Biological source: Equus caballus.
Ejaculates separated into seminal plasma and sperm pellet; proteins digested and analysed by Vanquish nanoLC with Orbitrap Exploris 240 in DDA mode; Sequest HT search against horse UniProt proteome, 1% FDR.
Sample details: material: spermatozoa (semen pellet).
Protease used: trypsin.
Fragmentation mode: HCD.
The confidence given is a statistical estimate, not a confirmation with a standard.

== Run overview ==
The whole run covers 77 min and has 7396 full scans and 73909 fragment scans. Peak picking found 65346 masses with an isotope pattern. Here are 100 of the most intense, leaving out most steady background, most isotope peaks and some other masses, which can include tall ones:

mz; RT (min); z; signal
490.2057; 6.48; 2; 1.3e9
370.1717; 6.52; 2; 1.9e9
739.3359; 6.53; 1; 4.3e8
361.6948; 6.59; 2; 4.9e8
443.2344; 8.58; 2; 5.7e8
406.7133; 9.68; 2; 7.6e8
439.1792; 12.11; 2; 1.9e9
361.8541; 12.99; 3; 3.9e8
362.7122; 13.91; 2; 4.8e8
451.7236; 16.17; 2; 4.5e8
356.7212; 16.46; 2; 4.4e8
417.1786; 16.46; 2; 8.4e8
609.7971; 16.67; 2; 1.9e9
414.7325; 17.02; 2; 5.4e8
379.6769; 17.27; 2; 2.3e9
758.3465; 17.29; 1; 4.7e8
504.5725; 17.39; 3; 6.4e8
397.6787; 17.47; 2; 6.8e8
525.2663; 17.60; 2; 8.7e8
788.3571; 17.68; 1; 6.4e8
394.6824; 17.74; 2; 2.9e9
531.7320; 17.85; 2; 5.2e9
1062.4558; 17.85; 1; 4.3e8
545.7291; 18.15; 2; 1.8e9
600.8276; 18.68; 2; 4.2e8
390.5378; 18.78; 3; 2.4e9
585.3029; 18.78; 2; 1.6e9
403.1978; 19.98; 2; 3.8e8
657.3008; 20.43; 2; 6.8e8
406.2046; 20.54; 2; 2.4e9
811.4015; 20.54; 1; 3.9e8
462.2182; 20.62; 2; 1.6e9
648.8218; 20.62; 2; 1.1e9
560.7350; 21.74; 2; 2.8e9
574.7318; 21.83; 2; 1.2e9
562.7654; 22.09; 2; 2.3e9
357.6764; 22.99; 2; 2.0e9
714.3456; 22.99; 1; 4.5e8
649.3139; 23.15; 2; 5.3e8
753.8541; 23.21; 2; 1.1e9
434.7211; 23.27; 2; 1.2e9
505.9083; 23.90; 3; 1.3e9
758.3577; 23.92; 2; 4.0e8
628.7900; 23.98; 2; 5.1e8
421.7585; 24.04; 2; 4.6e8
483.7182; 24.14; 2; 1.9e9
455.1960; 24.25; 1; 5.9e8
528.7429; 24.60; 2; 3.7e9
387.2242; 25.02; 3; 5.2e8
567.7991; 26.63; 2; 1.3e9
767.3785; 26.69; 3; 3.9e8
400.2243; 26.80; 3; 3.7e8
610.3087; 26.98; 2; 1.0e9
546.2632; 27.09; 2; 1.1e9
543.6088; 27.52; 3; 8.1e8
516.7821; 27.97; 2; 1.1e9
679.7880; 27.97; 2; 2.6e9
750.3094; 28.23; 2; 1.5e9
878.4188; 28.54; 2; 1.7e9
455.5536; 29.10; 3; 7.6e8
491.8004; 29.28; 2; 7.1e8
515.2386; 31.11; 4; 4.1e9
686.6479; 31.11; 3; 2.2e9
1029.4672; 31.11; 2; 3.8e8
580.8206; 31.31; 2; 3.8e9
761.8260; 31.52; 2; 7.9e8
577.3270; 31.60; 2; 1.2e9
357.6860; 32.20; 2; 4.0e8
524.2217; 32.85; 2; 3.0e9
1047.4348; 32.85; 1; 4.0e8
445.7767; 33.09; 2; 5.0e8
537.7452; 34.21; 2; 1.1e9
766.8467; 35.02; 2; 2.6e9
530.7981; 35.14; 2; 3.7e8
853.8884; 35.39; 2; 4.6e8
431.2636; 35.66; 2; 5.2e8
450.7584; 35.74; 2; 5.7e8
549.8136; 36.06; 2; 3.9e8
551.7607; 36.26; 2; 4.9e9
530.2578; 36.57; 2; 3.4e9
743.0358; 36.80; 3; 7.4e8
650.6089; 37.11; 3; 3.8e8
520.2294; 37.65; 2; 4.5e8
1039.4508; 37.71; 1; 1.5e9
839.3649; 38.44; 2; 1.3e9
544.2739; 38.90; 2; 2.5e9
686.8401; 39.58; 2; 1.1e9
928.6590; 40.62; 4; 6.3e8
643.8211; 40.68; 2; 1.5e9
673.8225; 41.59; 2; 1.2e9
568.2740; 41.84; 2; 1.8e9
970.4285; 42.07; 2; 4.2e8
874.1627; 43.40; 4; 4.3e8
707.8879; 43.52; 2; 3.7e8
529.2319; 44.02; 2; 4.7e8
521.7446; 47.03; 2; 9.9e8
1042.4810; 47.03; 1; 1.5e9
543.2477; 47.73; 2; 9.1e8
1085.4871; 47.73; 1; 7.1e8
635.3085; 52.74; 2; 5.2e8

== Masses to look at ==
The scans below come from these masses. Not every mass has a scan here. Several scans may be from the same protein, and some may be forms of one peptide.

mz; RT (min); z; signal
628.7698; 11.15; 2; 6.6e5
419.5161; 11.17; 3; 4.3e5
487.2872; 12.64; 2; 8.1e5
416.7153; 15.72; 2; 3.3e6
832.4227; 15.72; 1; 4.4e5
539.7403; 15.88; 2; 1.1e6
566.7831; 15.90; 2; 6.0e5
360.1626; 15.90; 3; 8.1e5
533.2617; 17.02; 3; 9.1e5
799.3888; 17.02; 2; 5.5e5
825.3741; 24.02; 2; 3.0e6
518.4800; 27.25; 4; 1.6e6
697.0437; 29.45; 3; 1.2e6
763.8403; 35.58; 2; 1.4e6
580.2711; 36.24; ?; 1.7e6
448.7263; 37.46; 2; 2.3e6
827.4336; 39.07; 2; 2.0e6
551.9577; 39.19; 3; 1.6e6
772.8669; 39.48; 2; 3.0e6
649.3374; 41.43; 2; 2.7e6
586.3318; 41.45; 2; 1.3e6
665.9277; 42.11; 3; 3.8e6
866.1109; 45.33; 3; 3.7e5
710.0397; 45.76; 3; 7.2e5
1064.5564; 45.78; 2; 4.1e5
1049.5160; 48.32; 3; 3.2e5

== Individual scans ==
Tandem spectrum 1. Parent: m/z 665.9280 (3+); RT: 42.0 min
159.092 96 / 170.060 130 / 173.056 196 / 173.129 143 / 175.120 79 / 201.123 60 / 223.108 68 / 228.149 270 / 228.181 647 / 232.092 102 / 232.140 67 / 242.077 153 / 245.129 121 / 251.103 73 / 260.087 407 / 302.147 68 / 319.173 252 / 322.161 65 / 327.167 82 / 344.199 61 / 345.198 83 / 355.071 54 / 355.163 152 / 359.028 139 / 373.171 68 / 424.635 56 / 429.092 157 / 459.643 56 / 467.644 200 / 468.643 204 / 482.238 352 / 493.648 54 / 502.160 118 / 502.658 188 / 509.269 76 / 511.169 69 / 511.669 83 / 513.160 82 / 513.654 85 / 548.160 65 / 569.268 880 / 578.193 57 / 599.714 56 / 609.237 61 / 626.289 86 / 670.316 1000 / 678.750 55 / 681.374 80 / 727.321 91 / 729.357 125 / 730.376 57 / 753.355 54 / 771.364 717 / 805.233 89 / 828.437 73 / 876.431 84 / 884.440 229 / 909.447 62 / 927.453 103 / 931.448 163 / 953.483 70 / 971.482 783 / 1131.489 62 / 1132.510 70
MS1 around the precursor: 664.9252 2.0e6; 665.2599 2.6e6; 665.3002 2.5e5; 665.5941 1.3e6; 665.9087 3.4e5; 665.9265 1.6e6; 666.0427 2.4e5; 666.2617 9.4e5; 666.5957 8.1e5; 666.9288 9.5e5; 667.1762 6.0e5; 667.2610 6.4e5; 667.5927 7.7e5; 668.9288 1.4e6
Identified fragments: no assignments
Proposed peptide: no peptide assigned

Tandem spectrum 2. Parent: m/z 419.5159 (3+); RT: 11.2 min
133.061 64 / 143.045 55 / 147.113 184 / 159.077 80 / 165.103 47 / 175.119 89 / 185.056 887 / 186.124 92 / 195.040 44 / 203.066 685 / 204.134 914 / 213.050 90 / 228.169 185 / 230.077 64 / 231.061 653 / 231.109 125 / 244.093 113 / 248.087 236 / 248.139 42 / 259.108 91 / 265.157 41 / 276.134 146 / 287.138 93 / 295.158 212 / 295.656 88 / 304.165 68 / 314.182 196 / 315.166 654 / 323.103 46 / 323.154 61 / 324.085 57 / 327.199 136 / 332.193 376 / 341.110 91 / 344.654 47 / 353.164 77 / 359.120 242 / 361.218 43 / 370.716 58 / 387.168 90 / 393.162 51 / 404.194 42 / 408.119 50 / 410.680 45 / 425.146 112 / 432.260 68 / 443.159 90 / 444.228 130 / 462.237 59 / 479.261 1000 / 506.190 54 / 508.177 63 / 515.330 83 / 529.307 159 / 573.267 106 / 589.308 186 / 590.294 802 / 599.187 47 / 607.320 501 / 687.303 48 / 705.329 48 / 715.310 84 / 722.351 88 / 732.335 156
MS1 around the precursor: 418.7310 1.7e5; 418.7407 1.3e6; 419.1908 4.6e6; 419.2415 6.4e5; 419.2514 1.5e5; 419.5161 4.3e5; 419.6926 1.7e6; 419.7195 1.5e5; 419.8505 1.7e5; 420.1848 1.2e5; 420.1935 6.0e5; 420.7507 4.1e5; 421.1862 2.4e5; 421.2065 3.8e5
Identified fragments: y1 (175.119); y5²⁺ (265.157); y3 (361.218); y4 (432.260); y5 (529.307); b5 (599.187)
Proposed peptide: HGEDC(+57.02)EPAVSR, probable, 90%
Source protein: Histidine-rich glycoprotein (hrg, A0A915VF08)
Another precursor seems to contribute: DDQFQGK/2 at m/z 419.19, with y1 (147.113); y2 (204.134); b2 (231.061); y3 (332.193); b3 (359.120); y4 (479.261); b4 (506.190); y5 (607.320)

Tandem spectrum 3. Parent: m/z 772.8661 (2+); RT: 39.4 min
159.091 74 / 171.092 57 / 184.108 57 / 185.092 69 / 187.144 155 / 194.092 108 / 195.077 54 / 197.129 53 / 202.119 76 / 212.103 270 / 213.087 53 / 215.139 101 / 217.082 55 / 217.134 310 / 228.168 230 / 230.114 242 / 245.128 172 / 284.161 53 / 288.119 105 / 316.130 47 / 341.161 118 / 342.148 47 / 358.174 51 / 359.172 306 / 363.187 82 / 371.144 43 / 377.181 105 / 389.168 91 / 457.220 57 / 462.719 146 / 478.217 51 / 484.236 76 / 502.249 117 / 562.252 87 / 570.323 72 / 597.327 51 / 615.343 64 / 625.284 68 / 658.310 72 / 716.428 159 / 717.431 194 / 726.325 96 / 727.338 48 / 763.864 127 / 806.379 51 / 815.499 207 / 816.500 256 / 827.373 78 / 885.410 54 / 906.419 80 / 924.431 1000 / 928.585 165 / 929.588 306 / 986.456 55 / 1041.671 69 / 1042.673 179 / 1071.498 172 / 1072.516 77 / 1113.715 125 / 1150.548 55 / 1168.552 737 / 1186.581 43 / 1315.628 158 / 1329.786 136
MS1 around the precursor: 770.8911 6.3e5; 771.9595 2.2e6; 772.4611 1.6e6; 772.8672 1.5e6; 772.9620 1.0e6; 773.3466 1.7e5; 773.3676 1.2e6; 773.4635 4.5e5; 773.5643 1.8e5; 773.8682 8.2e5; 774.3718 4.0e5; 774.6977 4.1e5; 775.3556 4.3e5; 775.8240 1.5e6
Identified fragments: a2 (202.119); b2-H2O (212.103); b2-NH3 (213.087); int SE (217.082); int FP-CO (217.134); b2 (230.114); int FP (245.128); b3-H2O (359.172); y3 (363.187); b3 (377.181); y8²⁺ (462.719); y4 (478.217); int PTTFD (562.252); y5 (625.284); y11²⁺ (658.310); y6 (726.325); prec-H2O²⁺ (763.864); y7 (827.373); y8-H2O (906.419); y8 (924.431); y9 (1071.498); y10-H2O (1150.548); y10 (1168.552); y11 (1315.628)
Proposed peptide: QTFPFPTTFDSEK, confident, 99%
Source protein: Small membrane A-kinase anchor protein (C2orf88, A0A9L0RUM5)
Another precursor seems to contribute: ITSEALLVTQQLVK/2 at m/z 771.96, with b2 (215.139); b5 (502.249); y6 (716.428); y7 (815.499); y8 (928.585); y9 (1041.671)

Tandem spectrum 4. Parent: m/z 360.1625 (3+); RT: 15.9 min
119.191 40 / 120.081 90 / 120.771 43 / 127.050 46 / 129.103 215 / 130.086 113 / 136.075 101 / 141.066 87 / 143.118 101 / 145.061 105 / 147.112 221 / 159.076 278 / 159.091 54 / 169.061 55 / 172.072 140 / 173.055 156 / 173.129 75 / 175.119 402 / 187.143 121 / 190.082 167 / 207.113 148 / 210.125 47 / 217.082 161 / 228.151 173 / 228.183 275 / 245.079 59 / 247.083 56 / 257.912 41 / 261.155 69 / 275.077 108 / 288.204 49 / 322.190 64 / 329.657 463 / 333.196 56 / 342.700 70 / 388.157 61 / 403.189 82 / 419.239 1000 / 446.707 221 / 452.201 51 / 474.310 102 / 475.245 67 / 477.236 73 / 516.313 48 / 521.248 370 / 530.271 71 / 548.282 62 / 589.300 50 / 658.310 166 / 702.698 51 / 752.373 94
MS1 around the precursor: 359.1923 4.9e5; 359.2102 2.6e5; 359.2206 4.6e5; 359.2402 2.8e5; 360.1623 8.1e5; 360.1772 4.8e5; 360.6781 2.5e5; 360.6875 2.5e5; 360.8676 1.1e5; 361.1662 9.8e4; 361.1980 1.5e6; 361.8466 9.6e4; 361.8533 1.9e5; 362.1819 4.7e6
Identified fragments: immonium F (120.081); a2 (159.076); b2-H2O (169.061); y1 (175.119); y5²⁺ (329.657); y6²⁺ (403.189); y7²⁺ (446.707); y4 (521.248); y5 (658.310)
Proposed peptide: DASFHC(+57.02)SVR, confident, 99%
Source protein: Basal cell adhesion molecule (BCAM, A0A9L0SUV9)

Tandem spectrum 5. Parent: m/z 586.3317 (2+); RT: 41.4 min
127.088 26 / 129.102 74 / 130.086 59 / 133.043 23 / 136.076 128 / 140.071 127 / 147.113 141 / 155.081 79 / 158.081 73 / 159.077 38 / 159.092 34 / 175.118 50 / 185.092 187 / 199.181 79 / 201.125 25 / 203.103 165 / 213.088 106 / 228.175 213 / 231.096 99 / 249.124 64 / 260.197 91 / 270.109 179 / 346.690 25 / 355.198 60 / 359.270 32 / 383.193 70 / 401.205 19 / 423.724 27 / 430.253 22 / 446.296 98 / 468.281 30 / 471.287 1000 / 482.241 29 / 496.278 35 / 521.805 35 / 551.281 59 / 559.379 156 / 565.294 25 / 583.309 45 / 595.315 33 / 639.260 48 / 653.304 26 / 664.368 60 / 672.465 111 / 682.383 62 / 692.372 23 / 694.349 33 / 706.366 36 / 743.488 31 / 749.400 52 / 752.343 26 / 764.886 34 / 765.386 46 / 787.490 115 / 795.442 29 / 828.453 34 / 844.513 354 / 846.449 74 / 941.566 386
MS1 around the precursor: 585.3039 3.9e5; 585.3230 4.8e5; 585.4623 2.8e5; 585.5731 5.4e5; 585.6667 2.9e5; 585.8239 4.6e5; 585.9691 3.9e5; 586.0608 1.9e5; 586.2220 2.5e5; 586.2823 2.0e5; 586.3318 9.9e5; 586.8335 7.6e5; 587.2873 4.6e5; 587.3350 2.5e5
Identified fragments: int PG-CO (127.088); y1-H2O (129.102); y1-NH3 (130.086); y1 (147.113); int PG (155.081); int LS (201.125); a2 (203.103); b2-H2O (213.088); b2 (231.096); y2 (260.197); int PGD (270.109); int PGDI (383.193); y4 (446.296); y9²⁺ (471.287); int PGDIL (496.278); y10²⁺ (521.805); y5 (559.379); int PGDILS (583.309); y6 (672.465); y7 (787.490); y8 (844.513); y9 (941.566)
Proposed peptide: ETPGDILSVLK, confident, 99%
Source protein: IQ motif containing GTPase activating protein 2 (IQGAP2, F6V6L8)

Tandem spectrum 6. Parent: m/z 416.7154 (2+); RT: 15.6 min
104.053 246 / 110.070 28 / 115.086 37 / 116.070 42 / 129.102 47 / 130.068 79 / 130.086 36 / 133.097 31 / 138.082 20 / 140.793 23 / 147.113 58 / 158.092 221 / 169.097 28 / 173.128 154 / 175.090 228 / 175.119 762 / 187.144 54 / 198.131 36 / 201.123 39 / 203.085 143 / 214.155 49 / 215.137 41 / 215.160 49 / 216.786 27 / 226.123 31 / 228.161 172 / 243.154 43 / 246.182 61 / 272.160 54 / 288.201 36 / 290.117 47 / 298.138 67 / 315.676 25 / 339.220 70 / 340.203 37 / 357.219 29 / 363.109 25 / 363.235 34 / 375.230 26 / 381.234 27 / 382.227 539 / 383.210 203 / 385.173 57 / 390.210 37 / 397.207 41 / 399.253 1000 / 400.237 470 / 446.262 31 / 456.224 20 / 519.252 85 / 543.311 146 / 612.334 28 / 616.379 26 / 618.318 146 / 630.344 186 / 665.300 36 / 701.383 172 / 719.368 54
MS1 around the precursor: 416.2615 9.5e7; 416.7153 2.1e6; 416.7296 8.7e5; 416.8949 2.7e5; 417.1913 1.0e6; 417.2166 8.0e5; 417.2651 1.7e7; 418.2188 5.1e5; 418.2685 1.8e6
Identified fragments: immonium M (104.053); y1-H2O (129.102); y1-NH3 (130.086); y1 (147.113); a2 (175.090); b2 (203.085); y2 (246.182); y5²⁺ (272.160); b3 (290.117); int PAE (298.138); y6²⁺ (315.676); int SPAE (385.173); int PAEV (397.207); y4 (446.262); y5 (543.311); y6-H2O (612.334); y6 (630.344); y7 (701.383)
Proposed peptide: MASPAEVK, confident, 99%
Source protein: Small membrane A-kinase anchor protein (C2orf88, A0A9L0RUM5)
Another precursor seems to contribute: LTVETNR/2 at m/z 416.73, with y1 (175.119); b2 (215.137); y3 (390.210); y4 (519.252); y5 (618.318); y6 (719.368)

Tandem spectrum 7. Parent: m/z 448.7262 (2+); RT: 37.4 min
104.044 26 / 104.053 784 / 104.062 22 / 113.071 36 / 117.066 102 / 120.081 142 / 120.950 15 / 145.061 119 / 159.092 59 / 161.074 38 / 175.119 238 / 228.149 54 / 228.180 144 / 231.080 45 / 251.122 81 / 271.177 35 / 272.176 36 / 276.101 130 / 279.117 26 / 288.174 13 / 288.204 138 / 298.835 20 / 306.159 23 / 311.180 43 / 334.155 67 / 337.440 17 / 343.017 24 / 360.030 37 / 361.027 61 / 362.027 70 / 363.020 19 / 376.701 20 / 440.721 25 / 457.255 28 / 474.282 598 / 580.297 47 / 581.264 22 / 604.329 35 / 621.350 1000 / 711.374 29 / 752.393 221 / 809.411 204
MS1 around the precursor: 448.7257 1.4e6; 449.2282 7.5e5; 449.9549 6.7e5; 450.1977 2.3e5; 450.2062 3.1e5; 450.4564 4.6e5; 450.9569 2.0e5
Identified fragments: no assignments
Proposed peptide: none found

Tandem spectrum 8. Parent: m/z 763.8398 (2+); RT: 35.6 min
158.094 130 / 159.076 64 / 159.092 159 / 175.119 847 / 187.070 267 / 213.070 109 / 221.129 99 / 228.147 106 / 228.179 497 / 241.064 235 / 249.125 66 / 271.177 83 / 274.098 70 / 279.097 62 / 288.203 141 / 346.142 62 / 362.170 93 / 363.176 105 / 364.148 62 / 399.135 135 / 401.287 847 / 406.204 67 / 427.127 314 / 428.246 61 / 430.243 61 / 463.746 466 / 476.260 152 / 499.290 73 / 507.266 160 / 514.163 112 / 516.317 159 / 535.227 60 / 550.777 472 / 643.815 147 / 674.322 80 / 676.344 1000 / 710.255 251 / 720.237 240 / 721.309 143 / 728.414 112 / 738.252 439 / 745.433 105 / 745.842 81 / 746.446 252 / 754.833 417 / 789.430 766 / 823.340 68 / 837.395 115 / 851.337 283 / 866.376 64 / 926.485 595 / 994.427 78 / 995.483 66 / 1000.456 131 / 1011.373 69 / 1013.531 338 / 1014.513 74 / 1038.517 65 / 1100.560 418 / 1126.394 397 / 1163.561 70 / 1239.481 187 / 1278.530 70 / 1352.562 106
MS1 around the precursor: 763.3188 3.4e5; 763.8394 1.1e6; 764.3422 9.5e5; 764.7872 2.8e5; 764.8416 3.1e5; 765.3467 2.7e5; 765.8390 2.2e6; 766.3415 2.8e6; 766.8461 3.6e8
Identified fragments: y1-NH3 (158.094); int GE-CO (159.076); y1 (175.119); int GE (187.070); a2 (213.070); b2 (241.064); y2-NH3 (271.177); y2 (288.203); a4 (399.135); y3 (401.287); b4 (427.127); y7²⁺ (463.746); y4-NH3 (499.290); y8²⁺ (507.266); b5 (514.163); y4 (516.317); y9²⁺ (550.777); y11²⁺ (643.815); y5 (676.344); a7 (710.255); b7-H2O (720.237); b7 (738.252); prec-H2O²⁺ (754.833); y6 (789.430); a8 (823.340); b8 (851.337); y7 (926.485); b9 (1011.373); y8 (1013.531); y9 (1100.560); b10 (1126.394); b11 (1239.481); b12 (1352.562)
Proposed peptide: C(+39.99)PGESSHIC(+57.02)DLIR, likely, 75%
Source protein: Palmitoyl-protein thioesterase 1 (PPT1, A0A3Q2HPS3), if the peptide is right

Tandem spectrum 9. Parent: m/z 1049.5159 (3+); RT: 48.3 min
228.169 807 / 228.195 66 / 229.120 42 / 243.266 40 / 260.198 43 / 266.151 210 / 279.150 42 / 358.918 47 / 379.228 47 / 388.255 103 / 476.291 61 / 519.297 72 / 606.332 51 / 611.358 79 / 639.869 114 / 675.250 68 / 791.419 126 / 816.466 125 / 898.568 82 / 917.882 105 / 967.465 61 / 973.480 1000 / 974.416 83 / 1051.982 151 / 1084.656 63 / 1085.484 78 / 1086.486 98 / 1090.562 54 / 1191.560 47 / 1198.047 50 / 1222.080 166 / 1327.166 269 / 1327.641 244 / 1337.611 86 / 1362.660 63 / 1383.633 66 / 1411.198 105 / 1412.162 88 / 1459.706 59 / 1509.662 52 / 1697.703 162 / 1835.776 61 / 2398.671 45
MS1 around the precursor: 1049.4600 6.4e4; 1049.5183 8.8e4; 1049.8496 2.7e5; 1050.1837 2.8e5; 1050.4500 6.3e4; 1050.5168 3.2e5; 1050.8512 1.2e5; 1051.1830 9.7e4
Identified fragments: b2 (229.120); y2 (260.198); int PPA (266.151); y4 (388.255); int PPAPL (476.291); y5 (519.297); y6 (606.332); y8 (816.466); y17²⁺ (917.882); y27³⁺ (973.480); y22²⁺ (1222.080); y24²⁺ (1327.166); y12 (1337.611); y25²⁺ (1362.660); y26²⁺ (1411.198); y27²⁺ (1459.706); y14 (1509.662); y16 (1697.703)
Proposed peptide: LDPPAPLPLVIWHGMGDSC(+57.02)C(+57.02)NPLSMGAIK, confident, 99%
Source protein: Palmitoyl-protein thioesterase 1 (PPT1, A0A3Q2HPS3)

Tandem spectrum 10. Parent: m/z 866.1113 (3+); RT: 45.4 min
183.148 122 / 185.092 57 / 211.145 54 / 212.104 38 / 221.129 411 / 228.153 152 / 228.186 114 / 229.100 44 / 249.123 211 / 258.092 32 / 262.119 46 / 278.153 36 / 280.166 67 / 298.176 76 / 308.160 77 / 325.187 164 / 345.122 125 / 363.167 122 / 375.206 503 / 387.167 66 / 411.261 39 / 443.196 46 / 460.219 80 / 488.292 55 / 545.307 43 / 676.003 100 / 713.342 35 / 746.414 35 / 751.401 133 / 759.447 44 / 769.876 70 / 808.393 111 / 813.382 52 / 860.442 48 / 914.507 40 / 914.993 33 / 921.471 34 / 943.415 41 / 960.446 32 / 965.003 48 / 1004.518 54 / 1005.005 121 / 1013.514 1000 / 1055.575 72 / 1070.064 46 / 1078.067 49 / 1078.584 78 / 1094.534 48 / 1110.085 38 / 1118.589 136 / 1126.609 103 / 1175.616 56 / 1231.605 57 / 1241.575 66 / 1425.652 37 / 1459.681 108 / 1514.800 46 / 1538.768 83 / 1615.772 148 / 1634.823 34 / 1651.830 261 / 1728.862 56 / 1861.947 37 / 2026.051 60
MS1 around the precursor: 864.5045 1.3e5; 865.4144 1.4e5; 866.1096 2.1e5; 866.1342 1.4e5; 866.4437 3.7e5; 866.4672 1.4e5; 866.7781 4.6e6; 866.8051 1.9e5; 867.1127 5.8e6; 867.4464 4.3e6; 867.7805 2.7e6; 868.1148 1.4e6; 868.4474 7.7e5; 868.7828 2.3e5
Identified fragments: b2 (258.092); b3 (345.122); y7 (759.447); prec-NH3³⁺ (860.442); y17²⁺ (914.507); y20²⁺ (1078.067); y21²⁺ (1126.609); y14 (1514.800)
Proposed peptide: C(+57.02)PSPPMVSLITFGGQHQGIFGLPR, probable, 90%
Source protein: Palmitoyl-protein thioesterase 1 (PPT1, A0A3Q2HPS3)
Another precursor seems to contribute: TFNPIPSIIGVNNHEC(+57.02)GFLLPMK/3 at m/z 866.78, with b2 (249.123); y2 (278.153); b3 (363.167); y3 (375.206); b4 (460.219); y4 (488.292); y10 (1231.605); y12 (1459.681); y14 (1615.772); y15 (1728.862)

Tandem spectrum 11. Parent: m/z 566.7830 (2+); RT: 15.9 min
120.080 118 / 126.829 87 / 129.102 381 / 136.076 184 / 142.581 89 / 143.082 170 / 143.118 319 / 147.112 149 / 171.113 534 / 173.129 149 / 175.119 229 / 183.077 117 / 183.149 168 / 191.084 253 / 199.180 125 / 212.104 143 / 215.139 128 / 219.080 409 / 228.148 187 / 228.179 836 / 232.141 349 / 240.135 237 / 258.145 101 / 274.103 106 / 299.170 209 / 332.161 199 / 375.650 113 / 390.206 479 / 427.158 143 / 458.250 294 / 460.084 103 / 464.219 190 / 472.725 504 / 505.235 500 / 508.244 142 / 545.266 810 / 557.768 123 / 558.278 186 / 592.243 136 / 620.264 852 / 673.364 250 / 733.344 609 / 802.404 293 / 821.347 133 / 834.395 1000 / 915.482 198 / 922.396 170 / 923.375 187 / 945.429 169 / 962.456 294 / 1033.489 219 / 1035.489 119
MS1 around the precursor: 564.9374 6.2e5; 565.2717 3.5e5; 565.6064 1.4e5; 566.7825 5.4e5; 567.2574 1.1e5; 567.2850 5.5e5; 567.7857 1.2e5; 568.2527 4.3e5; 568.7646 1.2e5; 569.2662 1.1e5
Identified fragments: a2 (143.118); b2 (171.113); y1 (175.119); int TL (215.139); b3 (299.170); y4 (390.206); y9-H2O²⁺ (472.725); y5 (505.235); y10-H2O²⁺ (508.244); y6 (620.264); y7 (733.344); y8 (834.395); y9-NH3 (945.429); y9 (962.456); y10 (1033.489)
Proposed peptide: VAQTLDDGSAR, confident, 99%
Source protein: Thymidine phosphorylase (TYMP, A0A9L0T2D6)
Another precursor seems to contribute: SMLEKPTDGR/2 at m/z 567.28, with b2 (219.080); y2 (232.141); b3 (332.161); y5 (545.266); y6 (673.364); y7 (802.404); y8 (915.482)

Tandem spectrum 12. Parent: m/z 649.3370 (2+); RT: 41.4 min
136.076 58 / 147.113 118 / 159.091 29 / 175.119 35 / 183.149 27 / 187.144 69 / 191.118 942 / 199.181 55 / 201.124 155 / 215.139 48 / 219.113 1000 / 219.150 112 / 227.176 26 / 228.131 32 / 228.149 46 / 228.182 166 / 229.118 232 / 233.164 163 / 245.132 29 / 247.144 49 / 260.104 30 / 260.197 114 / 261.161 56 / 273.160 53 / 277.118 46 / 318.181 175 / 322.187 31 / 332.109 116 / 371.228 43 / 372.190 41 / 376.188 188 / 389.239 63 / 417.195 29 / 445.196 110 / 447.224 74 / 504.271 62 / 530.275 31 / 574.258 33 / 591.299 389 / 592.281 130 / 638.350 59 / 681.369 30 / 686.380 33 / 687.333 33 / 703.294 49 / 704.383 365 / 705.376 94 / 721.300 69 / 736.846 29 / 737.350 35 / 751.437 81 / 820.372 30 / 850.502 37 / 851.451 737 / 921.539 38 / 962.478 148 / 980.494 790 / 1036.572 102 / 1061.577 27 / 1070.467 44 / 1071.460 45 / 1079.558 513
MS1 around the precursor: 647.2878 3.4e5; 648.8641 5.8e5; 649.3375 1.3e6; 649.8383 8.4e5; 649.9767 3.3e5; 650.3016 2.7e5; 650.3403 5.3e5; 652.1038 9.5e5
Identified fragments: y1 (147.113); a2 (191.118); int LS (201.124); b2 (219.113); int FV-CO (219.150); int VE (229.118); int FL-CO (233.164); int FV (247.144); y2 (260.197); int FL (261.161); int EF (277.118); b3 (318.181); int SDE (332.109); y3-H2O (371.228); int FVE (376.188); y3 (389.239); int LSDE (445.196); b4 (447.224); y4 (504.271); y5 (591.299); y6 (704.383); y7 (851.451); y8-H2O (962.478); y8 (980.494); y9 (1079.558)
Proposed peptide: AFVEFLSDEIK, confident, 99%
Source protein: Complement component 1 Q subcomponent-binding protein, mitochondrial (C1QBP, F7AJM6)

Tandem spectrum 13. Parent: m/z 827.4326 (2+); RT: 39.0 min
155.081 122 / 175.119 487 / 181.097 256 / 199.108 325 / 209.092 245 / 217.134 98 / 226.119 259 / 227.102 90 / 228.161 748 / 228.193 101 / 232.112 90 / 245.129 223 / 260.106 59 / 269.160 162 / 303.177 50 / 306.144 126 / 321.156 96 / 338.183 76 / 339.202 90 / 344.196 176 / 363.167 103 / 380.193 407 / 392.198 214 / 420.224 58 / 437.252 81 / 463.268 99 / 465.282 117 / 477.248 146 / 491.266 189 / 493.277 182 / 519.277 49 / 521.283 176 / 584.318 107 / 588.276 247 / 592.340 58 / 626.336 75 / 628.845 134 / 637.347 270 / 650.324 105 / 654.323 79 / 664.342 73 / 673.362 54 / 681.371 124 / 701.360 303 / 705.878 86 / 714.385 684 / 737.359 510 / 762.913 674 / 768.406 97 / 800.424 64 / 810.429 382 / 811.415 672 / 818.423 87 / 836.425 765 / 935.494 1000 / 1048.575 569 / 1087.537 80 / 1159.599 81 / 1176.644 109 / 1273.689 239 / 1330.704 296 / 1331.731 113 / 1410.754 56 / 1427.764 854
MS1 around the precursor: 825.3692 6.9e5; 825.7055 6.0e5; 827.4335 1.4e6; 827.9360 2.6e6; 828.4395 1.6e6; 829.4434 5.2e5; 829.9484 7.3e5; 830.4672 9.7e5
Identified fragments: int PG (155.081); y1 (175.119); a2 (199.108); b2-H2O (209.092); int PQ (226.119); b2 (227.102); y2 (303.177); b3-H2O (306.144); int PQI (339.202); b4-H2O (363.167); int PGPQ (380.193); int PPGPQ (477.248); int PGPQI (493.277); y4 (521.283); b6-H2O (588.276); y11²⁺ (637.347); y5 (650.324); b7-H2O (701.360); y13-NH3²⁺ (705.878); y13²⁺ (714.385); y6 (737.359); y14²⁺ (762.913); b8-H2O (800.424); prec-H2O²⁺ (818.423); y7 (836.425); y8 (935.494); y9 (1048.575); y10 (1176.644); y11 (1273.689); y12 (1330.704); y13 (1427.764)
Proposed peptide: EPPGPQIVVSEFAQR, confident, 99%
Source protein: Small membrane A-kinase anchor protein (C2orf88, A0A9L0RUM5)

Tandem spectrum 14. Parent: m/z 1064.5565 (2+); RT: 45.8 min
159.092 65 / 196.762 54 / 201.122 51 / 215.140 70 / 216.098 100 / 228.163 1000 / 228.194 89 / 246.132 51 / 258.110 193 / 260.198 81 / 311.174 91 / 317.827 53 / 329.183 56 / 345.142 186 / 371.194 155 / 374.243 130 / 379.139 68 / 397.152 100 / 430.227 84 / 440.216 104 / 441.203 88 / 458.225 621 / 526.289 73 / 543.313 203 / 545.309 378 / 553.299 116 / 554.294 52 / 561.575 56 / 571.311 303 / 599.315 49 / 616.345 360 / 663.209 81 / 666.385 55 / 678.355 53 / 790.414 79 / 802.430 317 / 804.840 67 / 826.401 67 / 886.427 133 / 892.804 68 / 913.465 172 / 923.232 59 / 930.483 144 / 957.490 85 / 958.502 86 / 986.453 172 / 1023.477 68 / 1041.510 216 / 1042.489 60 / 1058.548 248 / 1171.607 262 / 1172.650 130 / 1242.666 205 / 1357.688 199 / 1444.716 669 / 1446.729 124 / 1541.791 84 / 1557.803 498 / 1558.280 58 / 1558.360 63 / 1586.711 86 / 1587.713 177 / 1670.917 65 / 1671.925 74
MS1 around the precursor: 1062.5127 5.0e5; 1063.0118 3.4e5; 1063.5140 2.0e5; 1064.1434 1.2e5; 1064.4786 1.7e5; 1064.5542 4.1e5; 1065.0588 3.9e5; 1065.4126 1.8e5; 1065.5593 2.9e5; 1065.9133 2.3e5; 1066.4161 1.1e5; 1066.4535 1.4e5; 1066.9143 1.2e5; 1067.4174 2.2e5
Identified fragments: immonium W (159.092); b2 (201.122); int SQ (216.098); int QE (258.110); y2 (260.198); b3-H2O (311.174); b3 (329.183); int SQE (345.142); int QEI (371.194); y3 (374.243); b4-H2O (440.216); b4-NH3 (441.203); b4 (458.225); a5 (543.313); y5 (545.309); b5-H2O (553.299); b5 (571.311); y6-NH3 (599.315); y6 (616.345); b6-H2O (666.385); y7 (802.430); y8-NH3 (913.465); y8 (930.483); b9 (957.490); y9-NH3 (1041.510); y9 (1058.548); y10 (1171.607); y11 (1242.666); y12 (1357.688); y13 (1444.716); y14 (1557.803); y15 (1670.917); y15 isotope (1671.925)
Proposed peptide: LSQEILSDALQQWAGNNIK, confident, 99%
Source protein: Small membrane A-kinase anchor protein (C2orf88, A0A9L0RUM5)

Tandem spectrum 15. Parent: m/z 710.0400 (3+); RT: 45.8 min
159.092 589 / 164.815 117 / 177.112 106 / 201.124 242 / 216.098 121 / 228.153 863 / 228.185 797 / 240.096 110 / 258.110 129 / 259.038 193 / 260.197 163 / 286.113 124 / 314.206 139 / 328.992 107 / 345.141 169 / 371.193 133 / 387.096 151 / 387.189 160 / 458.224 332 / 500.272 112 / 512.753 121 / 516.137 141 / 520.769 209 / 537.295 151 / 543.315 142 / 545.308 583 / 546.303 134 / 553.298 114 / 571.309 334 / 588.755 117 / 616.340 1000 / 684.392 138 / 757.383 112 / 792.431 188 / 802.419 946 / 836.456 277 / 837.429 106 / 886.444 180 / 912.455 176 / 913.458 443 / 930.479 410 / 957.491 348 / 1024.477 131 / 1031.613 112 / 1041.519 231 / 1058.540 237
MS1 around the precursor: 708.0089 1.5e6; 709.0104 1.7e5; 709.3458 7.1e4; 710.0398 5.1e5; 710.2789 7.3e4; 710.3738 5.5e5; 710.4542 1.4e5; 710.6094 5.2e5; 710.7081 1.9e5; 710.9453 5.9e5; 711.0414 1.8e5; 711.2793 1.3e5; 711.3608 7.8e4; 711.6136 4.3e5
The same neutral mass as scan 14, in a different charge state and at about the same time. Shared peaks include that scan's b5, b9, y2, y5, y6, y7, y8 and y9.
Identified fragments: immonium W (159.092); b2 (201.124); int SQ (216.098); int QE-H2O (240.096); int QE (258.110); y2 (260.197); int GNN (286.113); int ILS (314.206); int SQE (345.141); int QEI (371.193); int LSDA (387.189); b4 (458.224); a5 (543.315); y5 (545.308); b5-H2O (553.298); b5 (571.309); y6 (616.340); b6 (684.392); y7 (802.419); b8 (886.444); y8-NH3 (913.458); y8 (930.479); b9 (957.491); y9-NH3 (1041.519); y9 (1058.540)
Proposed peptide: LSQEILSDALQQWAGNNIK, confident, 99%
Source protein: Small membrane A-kinase anchor protein (C2orf88, A0A9L0RUM5)

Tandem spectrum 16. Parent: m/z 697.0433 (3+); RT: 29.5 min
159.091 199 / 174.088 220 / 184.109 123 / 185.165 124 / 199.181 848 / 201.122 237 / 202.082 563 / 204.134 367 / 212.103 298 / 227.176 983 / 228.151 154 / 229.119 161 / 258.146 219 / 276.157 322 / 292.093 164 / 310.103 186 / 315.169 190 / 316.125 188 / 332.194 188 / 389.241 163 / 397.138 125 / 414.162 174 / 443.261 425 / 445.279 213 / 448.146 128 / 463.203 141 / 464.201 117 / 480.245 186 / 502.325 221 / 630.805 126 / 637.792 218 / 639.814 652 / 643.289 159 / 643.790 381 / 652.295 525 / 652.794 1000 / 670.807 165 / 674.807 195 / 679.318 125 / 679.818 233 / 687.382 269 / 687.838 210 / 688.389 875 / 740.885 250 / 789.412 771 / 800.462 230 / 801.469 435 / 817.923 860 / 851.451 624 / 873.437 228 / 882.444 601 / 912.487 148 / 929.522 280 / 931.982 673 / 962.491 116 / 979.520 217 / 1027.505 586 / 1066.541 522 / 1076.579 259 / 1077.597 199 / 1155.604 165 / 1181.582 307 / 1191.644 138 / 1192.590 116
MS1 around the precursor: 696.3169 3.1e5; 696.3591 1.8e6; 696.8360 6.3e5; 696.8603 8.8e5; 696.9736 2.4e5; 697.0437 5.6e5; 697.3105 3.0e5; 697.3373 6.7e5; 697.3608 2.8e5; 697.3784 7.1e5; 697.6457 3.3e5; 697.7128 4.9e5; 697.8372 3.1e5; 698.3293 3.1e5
Identified fragments: a2 (199.181); y2-NH3 (201.122); b2 (227.176); y4 (443.261); y13²⁺ (740.885); y14²⁺ (789.412); y15²⁺ (817.923); y16-H2O²⁺ (873.437); y16²⁺ (882.444); y17²⁺ (931.982); y18-H2O²⁺ (979.520); y9 (1027.505); y10 (1155.604)
Proposed peptide: LLVEGPPEVKPEETQPQAK, probable, 90%
Source protein: Basal cell adhesion molecule (BCAM, A0A9L0SUV9)
Another precursor seems to contribute: NPDSQYGELIEK/2 at m/z 696.84, with b2 (212.103); y2 (276.157); y3 (389.241); b4 (414.162); y4 (502.325); y6 (688.389); y7 (851.451); y9 (1066.541)

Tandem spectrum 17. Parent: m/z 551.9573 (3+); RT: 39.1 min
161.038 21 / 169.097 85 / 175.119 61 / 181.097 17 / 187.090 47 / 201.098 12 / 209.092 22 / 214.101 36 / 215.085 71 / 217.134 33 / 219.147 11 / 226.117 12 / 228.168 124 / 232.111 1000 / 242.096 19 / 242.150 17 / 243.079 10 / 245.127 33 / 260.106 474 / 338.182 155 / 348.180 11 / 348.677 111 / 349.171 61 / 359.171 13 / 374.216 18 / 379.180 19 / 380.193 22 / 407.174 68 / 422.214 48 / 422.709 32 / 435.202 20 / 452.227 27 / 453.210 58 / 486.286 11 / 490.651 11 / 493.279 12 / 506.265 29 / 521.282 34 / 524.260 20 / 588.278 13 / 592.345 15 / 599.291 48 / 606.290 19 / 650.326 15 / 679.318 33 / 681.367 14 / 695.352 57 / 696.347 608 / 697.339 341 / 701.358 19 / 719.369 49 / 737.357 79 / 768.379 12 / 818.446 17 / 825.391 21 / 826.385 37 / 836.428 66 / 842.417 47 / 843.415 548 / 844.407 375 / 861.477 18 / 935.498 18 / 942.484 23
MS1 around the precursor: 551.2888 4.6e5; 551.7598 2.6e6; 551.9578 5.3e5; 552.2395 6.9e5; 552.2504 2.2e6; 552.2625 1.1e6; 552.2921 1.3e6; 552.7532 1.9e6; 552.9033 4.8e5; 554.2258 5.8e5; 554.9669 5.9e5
Same neutral mass as scan 13, at another charge and at about the same time. The peaks in common include that scan's y1, y4, y5, y6, y7 and y8.
Identified fragments: y1 (175.119); b2-H2O (209.092); y3 (374.216); y4 (521.282); b6-H2O (588.278); b6 (606.290); y5 (650.326); b7-H2O (701.358); b7 (719.369); y6 (737.357); b8 (818.446); y7 (836.428); y8 (935.498)
Proposed peptide: EPPGPQIVVSEFAQR, probable, 90%
Source protein: Small membrane A-kinase anchor protein (C2orf88, A0A9L0RUM5)
Another precursor seems to contribute: C(+57.02)VFPFNYR/2 at m/z 551.76, with b2 (260.106); y2 (338.182); b3 (407.174); y3 (452.227); y4 (599.291); y5 (696.347); y6 (843.415); y7 (942.484)

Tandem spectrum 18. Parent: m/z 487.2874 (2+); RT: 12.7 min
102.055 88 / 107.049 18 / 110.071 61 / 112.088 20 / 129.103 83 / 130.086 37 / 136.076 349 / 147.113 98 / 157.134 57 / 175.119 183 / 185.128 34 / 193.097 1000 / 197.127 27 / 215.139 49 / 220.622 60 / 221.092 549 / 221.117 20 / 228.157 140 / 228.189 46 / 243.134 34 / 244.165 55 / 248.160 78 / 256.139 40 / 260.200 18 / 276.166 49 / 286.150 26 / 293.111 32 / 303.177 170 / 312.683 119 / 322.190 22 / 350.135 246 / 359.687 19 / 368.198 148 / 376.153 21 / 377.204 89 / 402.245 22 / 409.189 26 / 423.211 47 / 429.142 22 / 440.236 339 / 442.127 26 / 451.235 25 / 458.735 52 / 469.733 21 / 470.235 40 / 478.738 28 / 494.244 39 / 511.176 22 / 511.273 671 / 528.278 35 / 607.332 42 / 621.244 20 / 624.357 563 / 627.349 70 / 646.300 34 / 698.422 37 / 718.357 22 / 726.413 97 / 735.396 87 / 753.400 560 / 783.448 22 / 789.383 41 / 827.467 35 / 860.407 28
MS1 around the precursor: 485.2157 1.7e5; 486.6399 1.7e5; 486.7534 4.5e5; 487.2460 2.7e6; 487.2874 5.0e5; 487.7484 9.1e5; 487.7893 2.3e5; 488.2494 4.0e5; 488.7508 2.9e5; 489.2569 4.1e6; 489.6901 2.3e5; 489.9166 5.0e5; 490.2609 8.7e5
Identified fragments: immonium E (102.055); immonium R-NH3 (112.088); y1-H2O (129.103); y1-NH3 (130.086); y1 (147.113); y4-NH3²⁺ (215.139); y2 (248.160); b4 (528.278); b5 (627.349); a6 (698.422); b6 (726.413); b7 (827.467)
Proposed peptide: LREEVVTK, possible, 50%
Source protein: IQ motif containing GTPase activating protein 2 (IQGAP2, F6V6L8), if the peptide is right
Another precursor seems to contribute: GYELAHQR/2 at m/z 487.25, with y1 (175.119); b2 (221.092); y2 (303.177); b3 (350.135); y3 (440.236); y4 (511.273); y5 (624.357); y6 (753.400)

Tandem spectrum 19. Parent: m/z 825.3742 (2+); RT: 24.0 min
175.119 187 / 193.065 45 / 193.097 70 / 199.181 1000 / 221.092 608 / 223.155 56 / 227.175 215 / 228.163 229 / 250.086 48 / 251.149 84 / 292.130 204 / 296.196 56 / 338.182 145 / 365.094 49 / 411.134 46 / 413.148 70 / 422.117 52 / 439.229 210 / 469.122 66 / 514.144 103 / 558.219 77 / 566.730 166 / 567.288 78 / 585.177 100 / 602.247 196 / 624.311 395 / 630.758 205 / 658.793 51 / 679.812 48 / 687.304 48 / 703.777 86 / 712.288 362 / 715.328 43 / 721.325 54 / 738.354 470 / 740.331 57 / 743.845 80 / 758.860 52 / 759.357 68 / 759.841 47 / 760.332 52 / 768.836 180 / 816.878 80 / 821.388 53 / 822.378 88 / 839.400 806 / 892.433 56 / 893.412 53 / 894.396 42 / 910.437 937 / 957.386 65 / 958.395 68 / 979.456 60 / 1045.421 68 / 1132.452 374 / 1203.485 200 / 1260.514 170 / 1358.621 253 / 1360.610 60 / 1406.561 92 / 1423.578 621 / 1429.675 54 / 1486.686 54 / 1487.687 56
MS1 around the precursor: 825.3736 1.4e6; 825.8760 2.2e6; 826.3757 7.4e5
Identified fragments: no assignments
Proposed peptide: unassigned

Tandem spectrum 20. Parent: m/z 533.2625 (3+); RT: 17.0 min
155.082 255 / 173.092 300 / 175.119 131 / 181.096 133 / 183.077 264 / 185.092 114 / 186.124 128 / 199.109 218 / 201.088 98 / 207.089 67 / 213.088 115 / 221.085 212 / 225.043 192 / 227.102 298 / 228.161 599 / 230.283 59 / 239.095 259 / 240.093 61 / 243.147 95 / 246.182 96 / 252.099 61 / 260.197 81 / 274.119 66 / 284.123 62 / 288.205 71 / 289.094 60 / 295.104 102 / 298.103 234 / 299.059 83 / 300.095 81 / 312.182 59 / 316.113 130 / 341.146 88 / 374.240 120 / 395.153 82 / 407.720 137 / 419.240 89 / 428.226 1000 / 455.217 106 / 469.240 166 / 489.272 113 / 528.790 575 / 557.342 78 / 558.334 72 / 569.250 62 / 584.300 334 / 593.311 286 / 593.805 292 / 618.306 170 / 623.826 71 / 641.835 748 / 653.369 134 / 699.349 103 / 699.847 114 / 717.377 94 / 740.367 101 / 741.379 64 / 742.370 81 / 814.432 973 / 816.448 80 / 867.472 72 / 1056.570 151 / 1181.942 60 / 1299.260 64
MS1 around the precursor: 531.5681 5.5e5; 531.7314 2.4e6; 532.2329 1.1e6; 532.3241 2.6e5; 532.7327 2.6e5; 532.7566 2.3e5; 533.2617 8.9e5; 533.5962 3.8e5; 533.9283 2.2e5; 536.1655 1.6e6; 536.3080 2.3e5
Identified fragments: a2 (173.092); b2-H2O (183.077); int DP-CO (185.092); int GK (186.124); int PE-CO (199.109); b2 (201.088); int DP (213.088); int PE (227.102); int GGK (243.147); y2 (246.182); int ADP (284.123); b3-H2O (298.103); b3 (316.113); int PEGG (341.146); y3 (374.240); b4-H2O (395.153); y7²⁺ (407.720); y12³⁺ (428.226); int PEGGK (469.240); y4 (489.272); y10²⁺ (528.790); y11-H2O²⁺ (584.300); y11²⁺ (593.311); y5 (618.306); y12²⁺ (641.835); y13²⁺ (699.349); y13²⁺ isotope (699.847); y6 (717.377); y7 (814.432); y10 (1056.570)
Proposed peptide: EADPEGGKPVEDQVK, confident, 99%
Source protein: Calpastatin (CAST, A0A3Q2LD09)

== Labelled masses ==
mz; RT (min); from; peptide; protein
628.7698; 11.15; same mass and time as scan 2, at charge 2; HGEDC(+57.02)EPAVSR; hrg
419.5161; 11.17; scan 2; HGEDC(+57.02)EPAVSR; hrg
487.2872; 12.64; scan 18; LREEVVTK (only a guess); IQGAP2, if the peptide is right
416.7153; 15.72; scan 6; MASPAEVK; C2orf88
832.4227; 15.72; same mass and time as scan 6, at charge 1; MASPAEVK; C2orf88
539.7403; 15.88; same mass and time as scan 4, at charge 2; DASFHC(+57.02)SVR; BCAM
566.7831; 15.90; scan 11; VAQTLDDGSAR; TYMP
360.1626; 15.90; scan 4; DASFHC(+57.02)SVR; BCAM
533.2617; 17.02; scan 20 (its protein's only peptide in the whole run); EADPEGGKPVEDQVK; CAST (rests on one peptide)
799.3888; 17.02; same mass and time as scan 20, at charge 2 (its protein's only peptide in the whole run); EADPEGGKPVEDQVK; CAST (rests on one peptide)
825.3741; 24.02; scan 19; unknown; -
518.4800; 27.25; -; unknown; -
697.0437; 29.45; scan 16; LLVEGPPEVKPEETQPQAK; BCAM
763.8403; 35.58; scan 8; C(+39.99)PGESSHIC(+57.02)DLIR (uncertain); PPT1, if the peptide is right
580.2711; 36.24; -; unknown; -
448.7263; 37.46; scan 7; unknown; -
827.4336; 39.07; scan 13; EPPGPQIVVSEFAQR; C2orf88
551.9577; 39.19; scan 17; EPPGPQIVVSEFAQR; C2orf88
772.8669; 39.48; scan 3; QTFPFPTTFDSEK; C2orf88
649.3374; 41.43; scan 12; AFVEFLSDEIK; C1QBP
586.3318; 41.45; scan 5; ETPGDILSVLK; IQGAP2
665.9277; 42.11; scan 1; unknown; -
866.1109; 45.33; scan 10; C(+57.02)PSPPMVSLITFGGQHQGIFGLPR; PPT1
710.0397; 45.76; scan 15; LSQEILSDALQQWAGNNIK; C2orf88
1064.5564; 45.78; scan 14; LSQEILSDALQQWAGNNIK; C2orf88
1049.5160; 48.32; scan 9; LDPPAPLPLVIWHGMGDSC(+57.02)C(+57.02)NPLSMGAIK; PPT1

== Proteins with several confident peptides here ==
- Scans 3, 6, 13, 14, 15 and 17: 4 peptides of Small membrane A-kinase anchor protein (C2orf88, A0A9L0RUM5). These scans cover residues 8-20, 38-45 and 50-83 of its 95 residues.
- Scans 4 and 16: 2 peptides of Basal cell adhesion molecule (BCAM, A0A9L0SUV9). These scans cover residues 251-259 and 461-479 of its 647 residues.
- Scans 9 and 10: 2 peptides of Palmitoyl-protein thioesterase 1 (PPT1, A0A3Q2HPS3). These scans cover residues 27-55 and 128-151 of its 306 residues. Scan 8 may belong here too.